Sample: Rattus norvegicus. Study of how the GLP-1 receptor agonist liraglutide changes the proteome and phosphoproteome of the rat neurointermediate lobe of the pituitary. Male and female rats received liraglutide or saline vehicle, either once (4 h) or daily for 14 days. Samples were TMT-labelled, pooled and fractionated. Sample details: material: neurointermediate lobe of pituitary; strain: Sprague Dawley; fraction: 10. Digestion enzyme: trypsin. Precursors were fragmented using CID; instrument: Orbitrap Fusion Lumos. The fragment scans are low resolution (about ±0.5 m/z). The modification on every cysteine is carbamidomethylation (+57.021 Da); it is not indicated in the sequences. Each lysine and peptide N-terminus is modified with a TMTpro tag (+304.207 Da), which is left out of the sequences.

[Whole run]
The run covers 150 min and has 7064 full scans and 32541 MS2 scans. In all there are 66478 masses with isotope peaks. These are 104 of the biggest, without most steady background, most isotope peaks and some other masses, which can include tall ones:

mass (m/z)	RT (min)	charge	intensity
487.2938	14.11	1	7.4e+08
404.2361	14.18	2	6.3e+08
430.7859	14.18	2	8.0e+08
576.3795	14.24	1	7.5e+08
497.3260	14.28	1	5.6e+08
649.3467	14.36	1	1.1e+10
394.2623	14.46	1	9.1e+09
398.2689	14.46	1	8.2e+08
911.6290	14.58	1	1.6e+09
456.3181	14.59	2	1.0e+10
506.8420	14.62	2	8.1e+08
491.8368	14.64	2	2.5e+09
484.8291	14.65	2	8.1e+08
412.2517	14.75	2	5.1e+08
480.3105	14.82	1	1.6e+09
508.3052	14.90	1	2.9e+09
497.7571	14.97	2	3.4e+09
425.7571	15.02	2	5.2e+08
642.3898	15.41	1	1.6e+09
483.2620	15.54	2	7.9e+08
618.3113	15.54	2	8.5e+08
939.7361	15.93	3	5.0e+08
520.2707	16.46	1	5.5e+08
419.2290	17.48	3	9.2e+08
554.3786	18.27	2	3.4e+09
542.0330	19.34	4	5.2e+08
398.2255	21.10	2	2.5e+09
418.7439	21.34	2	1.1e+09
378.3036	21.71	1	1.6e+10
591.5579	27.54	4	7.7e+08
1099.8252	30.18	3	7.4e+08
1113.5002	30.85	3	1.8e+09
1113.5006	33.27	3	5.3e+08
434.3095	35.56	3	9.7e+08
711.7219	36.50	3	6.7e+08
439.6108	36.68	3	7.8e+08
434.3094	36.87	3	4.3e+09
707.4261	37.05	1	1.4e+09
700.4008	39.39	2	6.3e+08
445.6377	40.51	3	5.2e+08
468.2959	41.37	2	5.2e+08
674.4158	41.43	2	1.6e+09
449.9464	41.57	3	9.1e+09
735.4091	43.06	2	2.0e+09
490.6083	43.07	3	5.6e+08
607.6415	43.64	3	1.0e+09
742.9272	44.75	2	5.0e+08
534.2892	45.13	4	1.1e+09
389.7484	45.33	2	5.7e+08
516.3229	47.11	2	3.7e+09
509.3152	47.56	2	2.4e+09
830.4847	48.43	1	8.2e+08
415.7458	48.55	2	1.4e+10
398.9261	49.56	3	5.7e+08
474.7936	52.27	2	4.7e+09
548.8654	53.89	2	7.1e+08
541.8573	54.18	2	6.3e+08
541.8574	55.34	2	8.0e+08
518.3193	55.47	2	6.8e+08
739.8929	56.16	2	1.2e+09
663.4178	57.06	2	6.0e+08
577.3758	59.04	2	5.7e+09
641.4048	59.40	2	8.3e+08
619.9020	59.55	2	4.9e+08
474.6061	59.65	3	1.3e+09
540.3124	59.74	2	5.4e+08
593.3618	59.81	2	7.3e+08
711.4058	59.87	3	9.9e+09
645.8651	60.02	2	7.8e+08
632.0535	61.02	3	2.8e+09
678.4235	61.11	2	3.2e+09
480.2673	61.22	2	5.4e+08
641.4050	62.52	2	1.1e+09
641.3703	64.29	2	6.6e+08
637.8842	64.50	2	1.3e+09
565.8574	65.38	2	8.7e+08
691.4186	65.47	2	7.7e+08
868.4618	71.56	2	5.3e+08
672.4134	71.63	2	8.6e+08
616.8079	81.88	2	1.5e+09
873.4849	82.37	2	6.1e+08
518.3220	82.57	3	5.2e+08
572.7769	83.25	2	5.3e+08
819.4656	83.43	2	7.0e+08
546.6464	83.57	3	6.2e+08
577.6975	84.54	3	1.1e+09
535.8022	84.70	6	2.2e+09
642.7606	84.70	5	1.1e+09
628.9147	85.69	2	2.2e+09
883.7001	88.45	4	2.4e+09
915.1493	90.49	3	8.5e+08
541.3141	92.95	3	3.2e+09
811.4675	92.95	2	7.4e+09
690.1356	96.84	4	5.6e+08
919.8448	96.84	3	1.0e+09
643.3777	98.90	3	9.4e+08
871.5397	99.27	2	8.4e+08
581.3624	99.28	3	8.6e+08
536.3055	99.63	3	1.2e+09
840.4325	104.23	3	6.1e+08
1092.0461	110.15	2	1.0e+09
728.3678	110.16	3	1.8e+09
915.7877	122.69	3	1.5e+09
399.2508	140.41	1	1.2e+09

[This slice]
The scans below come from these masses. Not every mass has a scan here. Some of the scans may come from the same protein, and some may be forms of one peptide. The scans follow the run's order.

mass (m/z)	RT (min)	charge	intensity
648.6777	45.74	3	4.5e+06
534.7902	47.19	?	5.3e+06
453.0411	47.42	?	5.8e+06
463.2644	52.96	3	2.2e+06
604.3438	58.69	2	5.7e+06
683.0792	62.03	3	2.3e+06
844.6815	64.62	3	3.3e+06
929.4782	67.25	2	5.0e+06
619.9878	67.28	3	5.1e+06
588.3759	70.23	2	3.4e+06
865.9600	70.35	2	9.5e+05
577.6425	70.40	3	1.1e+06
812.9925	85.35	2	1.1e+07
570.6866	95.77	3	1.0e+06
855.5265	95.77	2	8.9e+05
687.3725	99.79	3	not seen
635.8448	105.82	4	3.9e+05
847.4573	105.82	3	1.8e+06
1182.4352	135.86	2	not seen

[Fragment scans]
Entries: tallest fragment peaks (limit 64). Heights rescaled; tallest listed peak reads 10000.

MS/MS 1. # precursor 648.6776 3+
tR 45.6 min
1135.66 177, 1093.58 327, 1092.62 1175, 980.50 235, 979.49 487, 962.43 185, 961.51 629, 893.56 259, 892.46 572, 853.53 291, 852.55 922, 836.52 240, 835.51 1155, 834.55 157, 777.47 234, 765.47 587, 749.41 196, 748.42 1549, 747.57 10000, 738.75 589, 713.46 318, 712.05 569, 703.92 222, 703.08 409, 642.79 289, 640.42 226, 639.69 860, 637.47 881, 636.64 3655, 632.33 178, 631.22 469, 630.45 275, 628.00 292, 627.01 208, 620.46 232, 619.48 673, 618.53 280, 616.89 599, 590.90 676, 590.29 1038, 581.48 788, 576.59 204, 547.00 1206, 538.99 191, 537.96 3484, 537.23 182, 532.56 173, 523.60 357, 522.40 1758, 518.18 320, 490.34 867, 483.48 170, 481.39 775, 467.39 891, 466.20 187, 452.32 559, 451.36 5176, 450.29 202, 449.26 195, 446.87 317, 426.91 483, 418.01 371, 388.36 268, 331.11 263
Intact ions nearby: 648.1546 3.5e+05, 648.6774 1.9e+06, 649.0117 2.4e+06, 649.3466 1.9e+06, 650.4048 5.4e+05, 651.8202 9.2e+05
Peak assignments: [(451.36, "y1 +K"), (522.40, "y2 +A"), (636.64, "y3 +N"), (765.47, "y4 +E"), (852.55, "y5 +S"), (777.47, "b4"), (892.46, "b5 +D"), (979.49, "b6 +S"), (490.34, "b6²⁺"), (1092.62, "b7 +L"), (547.00, "b7²⁺"), (590.29, "b8²⁺ +S"), (712.05, "b10²⁺ +EN"), (747.57, "b11²⁺ +A"), (835.51, "y5-NH3"), (961.51, "b6-H2O"), (537.96, "b7-H2O²⁺"), (639.69, "y9-H2O²⁺ or y9-NH3²⁺"), (452.32, "y1+i"), (637.47, "y3+i"), (836.52, "y5-NH3+i"), (853.53, "y5+i"), (893.56, "b5+i"), (980.50, "b6+i"), (1093.58, "b7+i")]
Suggested sequence: SQEQDSLSENAK - near certain, 99%

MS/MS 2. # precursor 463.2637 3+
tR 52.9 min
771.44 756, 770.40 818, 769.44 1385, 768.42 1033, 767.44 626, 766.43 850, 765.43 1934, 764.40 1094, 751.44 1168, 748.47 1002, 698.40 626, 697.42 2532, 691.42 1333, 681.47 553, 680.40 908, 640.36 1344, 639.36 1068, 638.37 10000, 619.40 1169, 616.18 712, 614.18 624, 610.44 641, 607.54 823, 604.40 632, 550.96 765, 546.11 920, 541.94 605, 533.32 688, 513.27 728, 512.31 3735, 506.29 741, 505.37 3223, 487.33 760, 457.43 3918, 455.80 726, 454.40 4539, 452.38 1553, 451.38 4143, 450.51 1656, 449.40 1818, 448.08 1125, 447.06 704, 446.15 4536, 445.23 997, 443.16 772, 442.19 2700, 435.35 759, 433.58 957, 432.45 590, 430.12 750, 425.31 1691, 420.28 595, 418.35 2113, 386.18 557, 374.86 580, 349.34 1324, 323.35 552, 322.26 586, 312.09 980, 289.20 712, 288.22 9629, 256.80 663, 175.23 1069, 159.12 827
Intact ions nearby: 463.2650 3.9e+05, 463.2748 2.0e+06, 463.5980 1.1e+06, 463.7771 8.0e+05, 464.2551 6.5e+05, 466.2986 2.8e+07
Peak assignments: [(175.23, "y1 +R"), (288.22, "y2 +L"), (425.31, "y3 +H"), (512.31, "y4 +S"), (256.80, "y4²⁺"), (640.36, "y5 +Q"), (697.42, "y6 +G"), (349.34, "y6²⁺"), (442.19, "y7²⁺ +W"), (418.35, "b1 +I"), (505.37, "b2 +S"), (691.42, "b3 +W"), (748.47, "b4 +G"), (374.86, "b4²⁺"), (550.96, "b7²⁺ +QSH"), (607.54, "b8²⁺ +L"), (680.40, "y6-NH3"), (487.33, "b2-H2O"), (457.43, "precursor-H2O³⁺"), (159.12, "W immonium"), (506.29, "b2+i"), (513.27, "y4+i"), (698.40, "y6+i")]
Suggested sequence: ISWGQSHLR - near certain, 99%

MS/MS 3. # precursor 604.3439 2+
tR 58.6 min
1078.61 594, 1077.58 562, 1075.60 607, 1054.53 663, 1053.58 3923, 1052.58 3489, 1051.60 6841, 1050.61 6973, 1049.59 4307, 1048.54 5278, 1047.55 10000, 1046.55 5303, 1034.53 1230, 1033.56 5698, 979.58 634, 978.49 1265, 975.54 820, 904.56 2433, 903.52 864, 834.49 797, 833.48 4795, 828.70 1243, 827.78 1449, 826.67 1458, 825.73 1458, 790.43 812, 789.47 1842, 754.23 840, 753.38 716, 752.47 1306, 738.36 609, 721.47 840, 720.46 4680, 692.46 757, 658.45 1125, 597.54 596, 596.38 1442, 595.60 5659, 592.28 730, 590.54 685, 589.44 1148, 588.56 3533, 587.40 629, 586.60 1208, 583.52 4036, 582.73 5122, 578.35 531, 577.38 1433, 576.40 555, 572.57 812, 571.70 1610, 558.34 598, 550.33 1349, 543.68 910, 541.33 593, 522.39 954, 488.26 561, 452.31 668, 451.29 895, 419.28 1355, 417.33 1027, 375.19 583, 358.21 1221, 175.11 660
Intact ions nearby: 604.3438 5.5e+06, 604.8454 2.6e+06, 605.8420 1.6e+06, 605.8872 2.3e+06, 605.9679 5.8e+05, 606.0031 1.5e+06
Peak assignments: [(175.11, "y1 +R"), (375.19, "y3 +AE"), (488.26, "y4 +I"), (658.45, "y6 +GL"), (789.47, "y7 +M"), (419.28, "b1 +N"), (550.33, "b2 +M"), (720.46, "b4 +GL"), (833.48, "b5 +I"), (904.56, "b6 +A"), (1033.56, "b7 +E"), (358.21, "y3-NH3"), (522.39, "a2"), (692.46, "a4"), (595.60, "precursor-H2O²⁺"), (721.47, "b4+i"), (790.43, "y7+i"), (834.49, "b5+i"), (1034.53, "b7+i")]
Suggested sequence: NMGLIAER - very likely, 95%

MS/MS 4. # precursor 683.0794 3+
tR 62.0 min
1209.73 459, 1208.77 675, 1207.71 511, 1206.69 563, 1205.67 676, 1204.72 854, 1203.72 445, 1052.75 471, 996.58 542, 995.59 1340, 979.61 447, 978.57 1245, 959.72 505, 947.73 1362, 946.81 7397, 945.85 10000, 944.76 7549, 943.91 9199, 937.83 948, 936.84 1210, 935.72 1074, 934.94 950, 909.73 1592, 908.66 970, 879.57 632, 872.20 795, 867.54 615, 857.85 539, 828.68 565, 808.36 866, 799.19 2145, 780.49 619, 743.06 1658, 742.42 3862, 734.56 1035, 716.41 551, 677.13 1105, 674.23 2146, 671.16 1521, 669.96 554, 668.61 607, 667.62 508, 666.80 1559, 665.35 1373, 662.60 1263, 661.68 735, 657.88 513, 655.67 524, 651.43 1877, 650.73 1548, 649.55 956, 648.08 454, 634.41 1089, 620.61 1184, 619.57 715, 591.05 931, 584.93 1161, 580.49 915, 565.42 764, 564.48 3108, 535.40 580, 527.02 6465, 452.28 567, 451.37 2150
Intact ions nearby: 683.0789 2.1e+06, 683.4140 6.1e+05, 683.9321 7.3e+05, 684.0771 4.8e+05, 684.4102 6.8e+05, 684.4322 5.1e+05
Peak assignments: [(451.37, "y1 +K"), (564.48, "y2 +L"), (780.49, "y4 +TD"), (867.54, "y5 +S"), (995.59, "y6 +Q"), (828.68, "y9²⁺ +LKD"), (1052.75, "b4"), (527.02, "b4²⁺"), (591.05, "b5²⁺ +Q"), (634.41, "b6²⁺ +S"), (742.42, "b8²⁺ +TD"), (799.19, "b9²⁺ +L"), (909.73, "a3"), (677.13, "precursor-H2O³⁺"), (452.28, "y1+i"), (565.42, "y2+i"), (996.58, "y6+i")]
Suggested sequence: SLKDQSTDLK - near certain, 99%

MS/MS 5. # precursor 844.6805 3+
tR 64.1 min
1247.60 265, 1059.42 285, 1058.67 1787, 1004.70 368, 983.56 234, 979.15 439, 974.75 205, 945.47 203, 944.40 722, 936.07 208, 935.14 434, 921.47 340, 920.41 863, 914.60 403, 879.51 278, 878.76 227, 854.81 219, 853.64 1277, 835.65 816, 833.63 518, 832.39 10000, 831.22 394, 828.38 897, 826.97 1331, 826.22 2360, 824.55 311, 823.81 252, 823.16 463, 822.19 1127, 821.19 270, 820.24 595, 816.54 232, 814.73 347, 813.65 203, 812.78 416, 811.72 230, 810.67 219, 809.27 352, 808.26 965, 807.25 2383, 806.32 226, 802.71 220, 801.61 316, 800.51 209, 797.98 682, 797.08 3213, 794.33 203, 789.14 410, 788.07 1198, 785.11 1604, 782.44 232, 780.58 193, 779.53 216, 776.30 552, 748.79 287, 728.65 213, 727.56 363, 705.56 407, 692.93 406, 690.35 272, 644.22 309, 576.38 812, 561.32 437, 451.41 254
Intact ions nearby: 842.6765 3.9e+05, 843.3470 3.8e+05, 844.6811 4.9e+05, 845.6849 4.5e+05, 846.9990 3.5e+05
Peak assignments: none made
Suggested sequence: no peptide assigned

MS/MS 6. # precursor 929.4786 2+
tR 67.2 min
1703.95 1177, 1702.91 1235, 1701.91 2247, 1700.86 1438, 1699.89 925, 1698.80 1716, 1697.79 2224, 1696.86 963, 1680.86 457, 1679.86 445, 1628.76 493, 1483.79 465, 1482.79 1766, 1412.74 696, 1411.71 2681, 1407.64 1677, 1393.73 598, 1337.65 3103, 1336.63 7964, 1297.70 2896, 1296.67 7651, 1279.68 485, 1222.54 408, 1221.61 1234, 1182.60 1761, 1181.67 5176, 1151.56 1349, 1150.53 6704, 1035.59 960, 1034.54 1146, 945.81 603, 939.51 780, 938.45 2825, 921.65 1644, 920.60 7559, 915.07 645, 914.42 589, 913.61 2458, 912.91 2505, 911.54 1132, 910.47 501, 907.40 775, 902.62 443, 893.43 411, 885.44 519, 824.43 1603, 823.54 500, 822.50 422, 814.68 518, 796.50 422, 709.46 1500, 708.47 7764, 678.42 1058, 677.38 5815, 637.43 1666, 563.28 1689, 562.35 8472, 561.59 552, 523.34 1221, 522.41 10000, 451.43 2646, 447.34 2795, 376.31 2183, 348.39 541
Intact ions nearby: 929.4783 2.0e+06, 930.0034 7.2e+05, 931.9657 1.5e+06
Peak assignments: [(451.43, "y1 +K"), (522.41, "y2 +A"), (637.43, "y3 +D"), (708.47, "y4 +A"), (823.54, "y5 +D"), (1034.54, "y7 +NP"), (1181.67, "y8 +F"), (1296.67, "y9 +D"), (1411.71, "y10 +N[Deamidated]"), (1482.79, "y11 +A"), (376.31, "b1 +A"), (447.34, "b2 +A"), (562.35, "b3 +N[Deamidated]"), (677.38, "b4 +D"), (824.43, "b5 +F"), (938.45, "b6 +N"), (1035.59, "b7 +P"), (1150.53, "b8 +D"), (1221.61, "b9 +A"), (1336.63, "b10 +D"), (1407.64, "b11 +A"), (902.62, "y6-H2O"), (1279.68, "y9-NH3"), (1393.73, "y10-H2O"), (348.39, "a1"), (796.50, "a5"), (910.47, "a6"), (523.34, "y2+i"), (563.28, "b3+i"), (678.42, "b4+i"), (709.46, "y4+i"), (939.51, "b6+i"), (1151.56, "b8+i"), (1182.60, "y8+i"), (1222.54, "b9+i"), (1297.70, "y9+i"), (1337.65, "b10+i"), (1412.74, "y10+i"), (1483.79, "y11+i")]
Suggested sequence: AAN[Deamidated]DFNPDADAK - near certain, 98%

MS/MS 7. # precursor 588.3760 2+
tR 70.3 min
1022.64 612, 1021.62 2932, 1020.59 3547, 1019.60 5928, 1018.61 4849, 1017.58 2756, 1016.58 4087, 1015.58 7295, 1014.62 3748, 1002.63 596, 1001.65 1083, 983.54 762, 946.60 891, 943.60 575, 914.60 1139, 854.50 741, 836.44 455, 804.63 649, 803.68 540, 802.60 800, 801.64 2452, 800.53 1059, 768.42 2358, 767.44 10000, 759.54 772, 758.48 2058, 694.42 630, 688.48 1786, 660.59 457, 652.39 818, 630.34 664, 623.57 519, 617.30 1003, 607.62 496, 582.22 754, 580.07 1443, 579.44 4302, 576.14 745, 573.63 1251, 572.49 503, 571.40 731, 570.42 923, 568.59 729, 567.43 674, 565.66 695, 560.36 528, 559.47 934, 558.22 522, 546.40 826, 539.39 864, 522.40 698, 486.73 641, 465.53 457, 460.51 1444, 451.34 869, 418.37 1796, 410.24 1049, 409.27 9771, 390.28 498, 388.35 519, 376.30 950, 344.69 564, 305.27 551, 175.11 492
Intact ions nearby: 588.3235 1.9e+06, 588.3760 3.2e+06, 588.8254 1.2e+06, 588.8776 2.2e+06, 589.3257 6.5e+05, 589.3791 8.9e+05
Peak assignments: [(175.11, "y1 +R"), (559.47, "y5"), (630.34, "y6 +A"), (758.48, "y7 +Q"), (418.37, "b1 +L"), (546.40, "b2 +Q"), (617.30, "b3 +A"), (688.48, "b4 +A"), (801.64, "b5 +L"), (914.60, "b6 +I"), (1001.65, "b7 +S"), (983.54, "b7-H2O"), (390.28, "a1"), (579.44, "precursor-H2O²⁺"), (759.54, "y7+i"), (802.60, "b5+i"), (1002.63, "b7+i")]
Suggested sequence: LQAALISR - near certain, 99%

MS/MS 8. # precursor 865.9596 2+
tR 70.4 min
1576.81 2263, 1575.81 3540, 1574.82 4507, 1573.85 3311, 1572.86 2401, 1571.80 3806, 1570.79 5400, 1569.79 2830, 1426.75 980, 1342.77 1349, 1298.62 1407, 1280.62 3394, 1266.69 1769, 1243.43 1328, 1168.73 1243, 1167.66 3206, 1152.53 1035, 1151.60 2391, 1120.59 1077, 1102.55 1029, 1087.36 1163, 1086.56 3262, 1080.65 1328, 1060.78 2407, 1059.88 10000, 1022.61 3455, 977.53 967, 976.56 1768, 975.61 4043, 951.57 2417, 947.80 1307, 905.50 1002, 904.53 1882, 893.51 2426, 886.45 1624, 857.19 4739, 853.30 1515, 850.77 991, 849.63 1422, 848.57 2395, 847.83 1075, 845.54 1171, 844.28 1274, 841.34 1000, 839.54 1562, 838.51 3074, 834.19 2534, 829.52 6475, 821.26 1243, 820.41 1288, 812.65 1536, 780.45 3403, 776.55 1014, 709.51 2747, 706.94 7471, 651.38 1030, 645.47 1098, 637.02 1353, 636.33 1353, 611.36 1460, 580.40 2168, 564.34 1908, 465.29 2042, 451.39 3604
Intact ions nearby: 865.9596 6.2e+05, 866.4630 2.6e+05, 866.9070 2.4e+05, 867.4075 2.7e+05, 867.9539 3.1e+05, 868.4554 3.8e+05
Peak assignments: [(451.39, "y1 +K"), (580.40, "y2 +E"), (709.51, "y3 +E"), (838.51, "y4 +E"), (951.57, "y5 +L"), (1080.65, "y6 +E"), (1167.66, "y7 +S"), (1266.69, "y8 +V"), (465.29, "b1 +C"), (564.34, "b2 +V"), (651.38, "b3 +S"), (780.45, "b4 +E"), (893.51, "b5 +L"), (1022.61, "b6 +E"), (1151.60, "b7 +E"), (1280.62, "b8 +E"), (857.19, "precursor-H2O²⁺"), (839.54, "y4+i"), (1152.53, "b7+i"), (1168.73, "y7+i")]
Suggested sequence: CVSELEEEK - near certain, 99%

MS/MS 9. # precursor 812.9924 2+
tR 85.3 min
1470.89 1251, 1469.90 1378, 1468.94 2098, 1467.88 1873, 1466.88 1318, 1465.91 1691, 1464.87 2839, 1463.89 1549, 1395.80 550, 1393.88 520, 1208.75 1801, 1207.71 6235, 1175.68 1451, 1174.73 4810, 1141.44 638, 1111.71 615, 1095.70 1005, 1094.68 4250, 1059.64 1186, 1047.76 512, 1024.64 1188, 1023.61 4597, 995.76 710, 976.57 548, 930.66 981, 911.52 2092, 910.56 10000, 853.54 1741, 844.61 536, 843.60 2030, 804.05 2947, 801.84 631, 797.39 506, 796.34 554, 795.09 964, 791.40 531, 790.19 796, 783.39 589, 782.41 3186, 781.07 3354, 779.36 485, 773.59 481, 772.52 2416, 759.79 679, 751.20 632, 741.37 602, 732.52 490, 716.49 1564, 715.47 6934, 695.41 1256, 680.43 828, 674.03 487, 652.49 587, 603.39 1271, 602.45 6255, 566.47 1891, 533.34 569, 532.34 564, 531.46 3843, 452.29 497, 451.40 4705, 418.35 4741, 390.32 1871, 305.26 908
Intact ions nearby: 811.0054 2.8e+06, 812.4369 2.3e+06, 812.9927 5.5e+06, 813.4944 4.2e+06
Peak assignments: [(451.40, "y1 +K"), (566.47, "y2 +D"), (695.41, "y3 +E"), (796.34, "y4 +T"), (1023.61, "y7 +GGL"), (1207.71, "y9 +AL"), (418.35, "b1 +L"), (602.45, "b3 +AL"), (930.66, "b7"), (1059.64, "b8 +E"), (1174.73, "b9 +D"), (779.36, "y4-NH3"), (390.32, "a1"), (804.05, "precursor-H2O²⁺"), (452.29, "y1+i"), (603.39, "b3+i"), (1024.64, "y7+i"), (1175.68, "b9+i"), (1208.75, "y9+i")]
Suggested sequence: LALGGLTEDK - very likely, 90%; alternatively LLAGGLTEDK - long shot, 10%

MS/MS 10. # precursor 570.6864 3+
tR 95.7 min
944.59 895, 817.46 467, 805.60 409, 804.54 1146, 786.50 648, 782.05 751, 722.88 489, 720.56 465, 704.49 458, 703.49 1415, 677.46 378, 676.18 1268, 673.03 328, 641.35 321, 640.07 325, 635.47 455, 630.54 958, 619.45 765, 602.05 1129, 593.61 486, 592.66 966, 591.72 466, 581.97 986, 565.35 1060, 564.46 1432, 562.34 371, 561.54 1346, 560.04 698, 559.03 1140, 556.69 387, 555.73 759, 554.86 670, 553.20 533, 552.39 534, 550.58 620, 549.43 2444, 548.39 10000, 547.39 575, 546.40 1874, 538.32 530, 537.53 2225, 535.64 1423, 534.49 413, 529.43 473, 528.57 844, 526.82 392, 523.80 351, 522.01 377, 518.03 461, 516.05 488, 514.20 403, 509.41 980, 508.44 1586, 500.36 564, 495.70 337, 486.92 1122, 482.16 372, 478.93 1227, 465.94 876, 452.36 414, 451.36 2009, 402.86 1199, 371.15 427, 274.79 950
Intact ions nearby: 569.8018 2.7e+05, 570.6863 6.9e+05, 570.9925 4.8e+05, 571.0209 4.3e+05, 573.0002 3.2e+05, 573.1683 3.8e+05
Peak assignments: [(451.36, "y1 +K"), (548.39, "y2 +P"), (274.79, "y2²⁺"), (619.45, "y3 +A"), (720.56, "y4 +T"), (703.49, "b4"), (804.54, "b5 +T"), (402.86, "b5²⁺"), (546.40, "b7²⁺ +WT"), (581.97, "b8²⁺ +A"), (630.54, "b9²⁺ +P"), (486.92, "b6-H2O²⁺"), (537.53, "b7-H2O²⁺"), (452.36, "y1+i"), (549.43, "y2+i"), (704.49, "b4+i"), (805.60, "b5+i")]
Suggested sequence: TALLTWTAPK - near certain, 99%

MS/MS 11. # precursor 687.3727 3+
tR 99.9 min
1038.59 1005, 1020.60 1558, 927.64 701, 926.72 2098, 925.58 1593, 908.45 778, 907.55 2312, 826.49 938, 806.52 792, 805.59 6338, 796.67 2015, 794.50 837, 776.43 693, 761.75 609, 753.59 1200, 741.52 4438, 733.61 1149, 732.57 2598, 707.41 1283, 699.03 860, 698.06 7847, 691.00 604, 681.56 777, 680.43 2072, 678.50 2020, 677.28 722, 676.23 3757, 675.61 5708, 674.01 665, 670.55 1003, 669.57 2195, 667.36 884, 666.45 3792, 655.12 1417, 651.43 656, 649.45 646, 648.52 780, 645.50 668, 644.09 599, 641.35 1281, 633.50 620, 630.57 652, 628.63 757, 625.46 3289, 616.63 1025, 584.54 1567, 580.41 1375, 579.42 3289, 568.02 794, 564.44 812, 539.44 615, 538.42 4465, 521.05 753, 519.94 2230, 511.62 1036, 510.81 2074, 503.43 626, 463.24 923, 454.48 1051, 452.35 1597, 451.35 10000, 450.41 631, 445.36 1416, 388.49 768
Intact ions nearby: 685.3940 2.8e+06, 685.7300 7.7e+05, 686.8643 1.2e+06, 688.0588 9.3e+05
Peak assignments: [(451.35, "y1 +K"), (579.42, "y2 +Q"), (680.43, "y3 +T"), (707.41, "b3 +ECL"), (907.55, "b5 +SL"), (1020.60, "b6 +L"), (510.81, "b6²⁺"), (568.02, "b7²⁺ +N"), (625.46, "b8²⁺ +D"), (691.00, "b9²⁺ +M"), (741.52, "b10²⁺ +T"), (805.59, "b11²⁺ +Q"), (776.43, "b4-H2O"), (732.57, "b10-H2O²⁺"), (796.67, "b11-H2O²⁺"), (794.50, "b4 or y4-NH3"), (452.35, "y1+i"), (580.41, "y2+i"), (681.56, "y3+i")]
Suggested sequence: ECLSLLNDMTQK - near certain, 99%

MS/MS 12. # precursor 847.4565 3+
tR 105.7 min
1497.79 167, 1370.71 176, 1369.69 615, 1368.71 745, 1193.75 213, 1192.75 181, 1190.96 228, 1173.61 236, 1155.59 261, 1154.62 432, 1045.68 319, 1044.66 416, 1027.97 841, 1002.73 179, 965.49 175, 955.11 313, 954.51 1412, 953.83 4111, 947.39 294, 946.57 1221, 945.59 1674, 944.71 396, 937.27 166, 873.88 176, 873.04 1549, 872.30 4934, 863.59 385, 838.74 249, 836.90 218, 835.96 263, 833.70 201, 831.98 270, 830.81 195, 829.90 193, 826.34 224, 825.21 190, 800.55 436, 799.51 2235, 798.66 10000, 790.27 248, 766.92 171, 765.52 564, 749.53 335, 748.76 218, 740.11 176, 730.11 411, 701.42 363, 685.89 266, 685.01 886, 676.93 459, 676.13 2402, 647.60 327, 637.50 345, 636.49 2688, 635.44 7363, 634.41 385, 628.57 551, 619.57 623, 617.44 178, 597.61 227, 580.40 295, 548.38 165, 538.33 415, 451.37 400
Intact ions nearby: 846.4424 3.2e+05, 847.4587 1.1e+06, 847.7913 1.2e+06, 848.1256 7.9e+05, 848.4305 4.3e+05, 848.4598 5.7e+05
Peak assignments: [(451.37, "y1 +K"), (538.33, "y2 +S"), (635.44, "y3 +P"), (945.59, "y5 +FY"), (1044.66, "y6 +V"), (863.59, "b6"), (1154.62, "b8 +YQ"), (628.57, "b9²⁺ +T"), (1368.71, "b10 +I"), (798.66, "b12²⁺ +QV"), (872.30, "b13²⁺ +F"), (953.83, "b14²⁺ +Y"), (634.41, "y8-H2O²⁺"), (676.13, "b10-H2O²⁺"), (944.71, "b14-H2O²⁺"), (685.01, "b10²⁺ or y9-H2O²⁺"), (636.49, "y3+i"), (946.57, "y5+i"), (1155.59, "b8+i"), (1369.69, "b10+i")]
Suggested sequence: GIDASDYQTIQVFYPSK - near certain, 99%

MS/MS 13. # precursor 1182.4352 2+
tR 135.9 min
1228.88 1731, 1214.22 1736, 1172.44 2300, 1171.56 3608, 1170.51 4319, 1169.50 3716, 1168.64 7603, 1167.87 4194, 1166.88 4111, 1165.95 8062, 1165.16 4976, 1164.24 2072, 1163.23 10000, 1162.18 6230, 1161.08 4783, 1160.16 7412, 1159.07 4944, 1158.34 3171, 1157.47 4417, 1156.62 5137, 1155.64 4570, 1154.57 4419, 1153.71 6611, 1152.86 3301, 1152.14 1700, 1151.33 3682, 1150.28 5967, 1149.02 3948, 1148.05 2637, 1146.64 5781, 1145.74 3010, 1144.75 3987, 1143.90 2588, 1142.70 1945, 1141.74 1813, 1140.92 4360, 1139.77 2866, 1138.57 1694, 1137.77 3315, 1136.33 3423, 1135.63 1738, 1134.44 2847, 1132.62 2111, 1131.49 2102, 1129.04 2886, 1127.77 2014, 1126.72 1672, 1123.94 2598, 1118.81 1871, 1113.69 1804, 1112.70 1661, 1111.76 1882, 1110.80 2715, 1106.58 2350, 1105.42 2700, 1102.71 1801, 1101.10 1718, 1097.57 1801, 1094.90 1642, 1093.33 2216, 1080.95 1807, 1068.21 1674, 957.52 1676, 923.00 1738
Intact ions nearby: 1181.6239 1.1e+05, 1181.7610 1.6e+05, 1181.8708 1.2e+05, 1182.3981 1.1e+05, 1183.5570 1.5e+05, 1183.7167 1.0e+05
Peak assignments: none made
Suggested sequence: no reliable match

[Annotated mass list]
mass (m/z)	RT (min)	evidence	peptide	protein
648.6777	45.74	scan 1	SQEQDSLSENAK	Golgb1
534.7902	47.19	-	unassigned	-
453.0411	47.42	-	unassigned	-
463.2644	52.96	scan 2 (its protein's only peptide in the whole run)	ISWGQSHLR	Wdr6 (rests on one peptide)
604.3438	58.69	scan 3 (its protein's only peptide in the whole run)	NMGLIAER	Ano6 (rests on one peptide)
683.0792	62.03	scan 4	SLKDQSTDLK	Golgb1
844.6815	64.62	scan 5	unassigned	-
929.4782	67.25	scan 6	AAN[Deamidated]DFNPDADAK	Anxa6
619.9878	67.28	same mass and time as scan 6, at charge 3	AAN[Deamidated]DFNPDADAK	Anxa6
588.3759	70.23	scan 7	LQAALISR	Golgb1
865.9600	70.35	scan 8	CVSELEEEK	Golgb1
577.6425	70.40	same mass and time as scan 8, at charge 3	CVSELEEEK	Golgb1
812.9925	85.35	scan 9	LALGGLTEDK	Golgb1
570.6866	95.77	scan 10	TALLTWTAPK	Tnxb
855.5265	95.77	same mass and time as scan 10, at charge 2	TALLTWTAPK	Tnxb
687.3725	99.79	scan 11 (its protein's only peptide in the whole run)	ECLSLLNDMTQK	Ndc1 (rests on one peptide)
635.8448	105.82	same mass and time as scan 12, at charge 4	GIDASDYQTIQVFYPSK	Prep
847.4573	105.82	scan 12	GIDASDYQTIQVFYPSK	Prep
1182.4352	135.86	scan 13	unassigned	-

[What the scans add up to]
- Scans 1, 4, 7, 8 and 9: 5 peptides of Rat GCP360 (Golgb1, Q63714). These scans cover residues 945-952, 1511-1520, 1733-1744, 1900-1908 and 2252-2261 of its 3187 residues.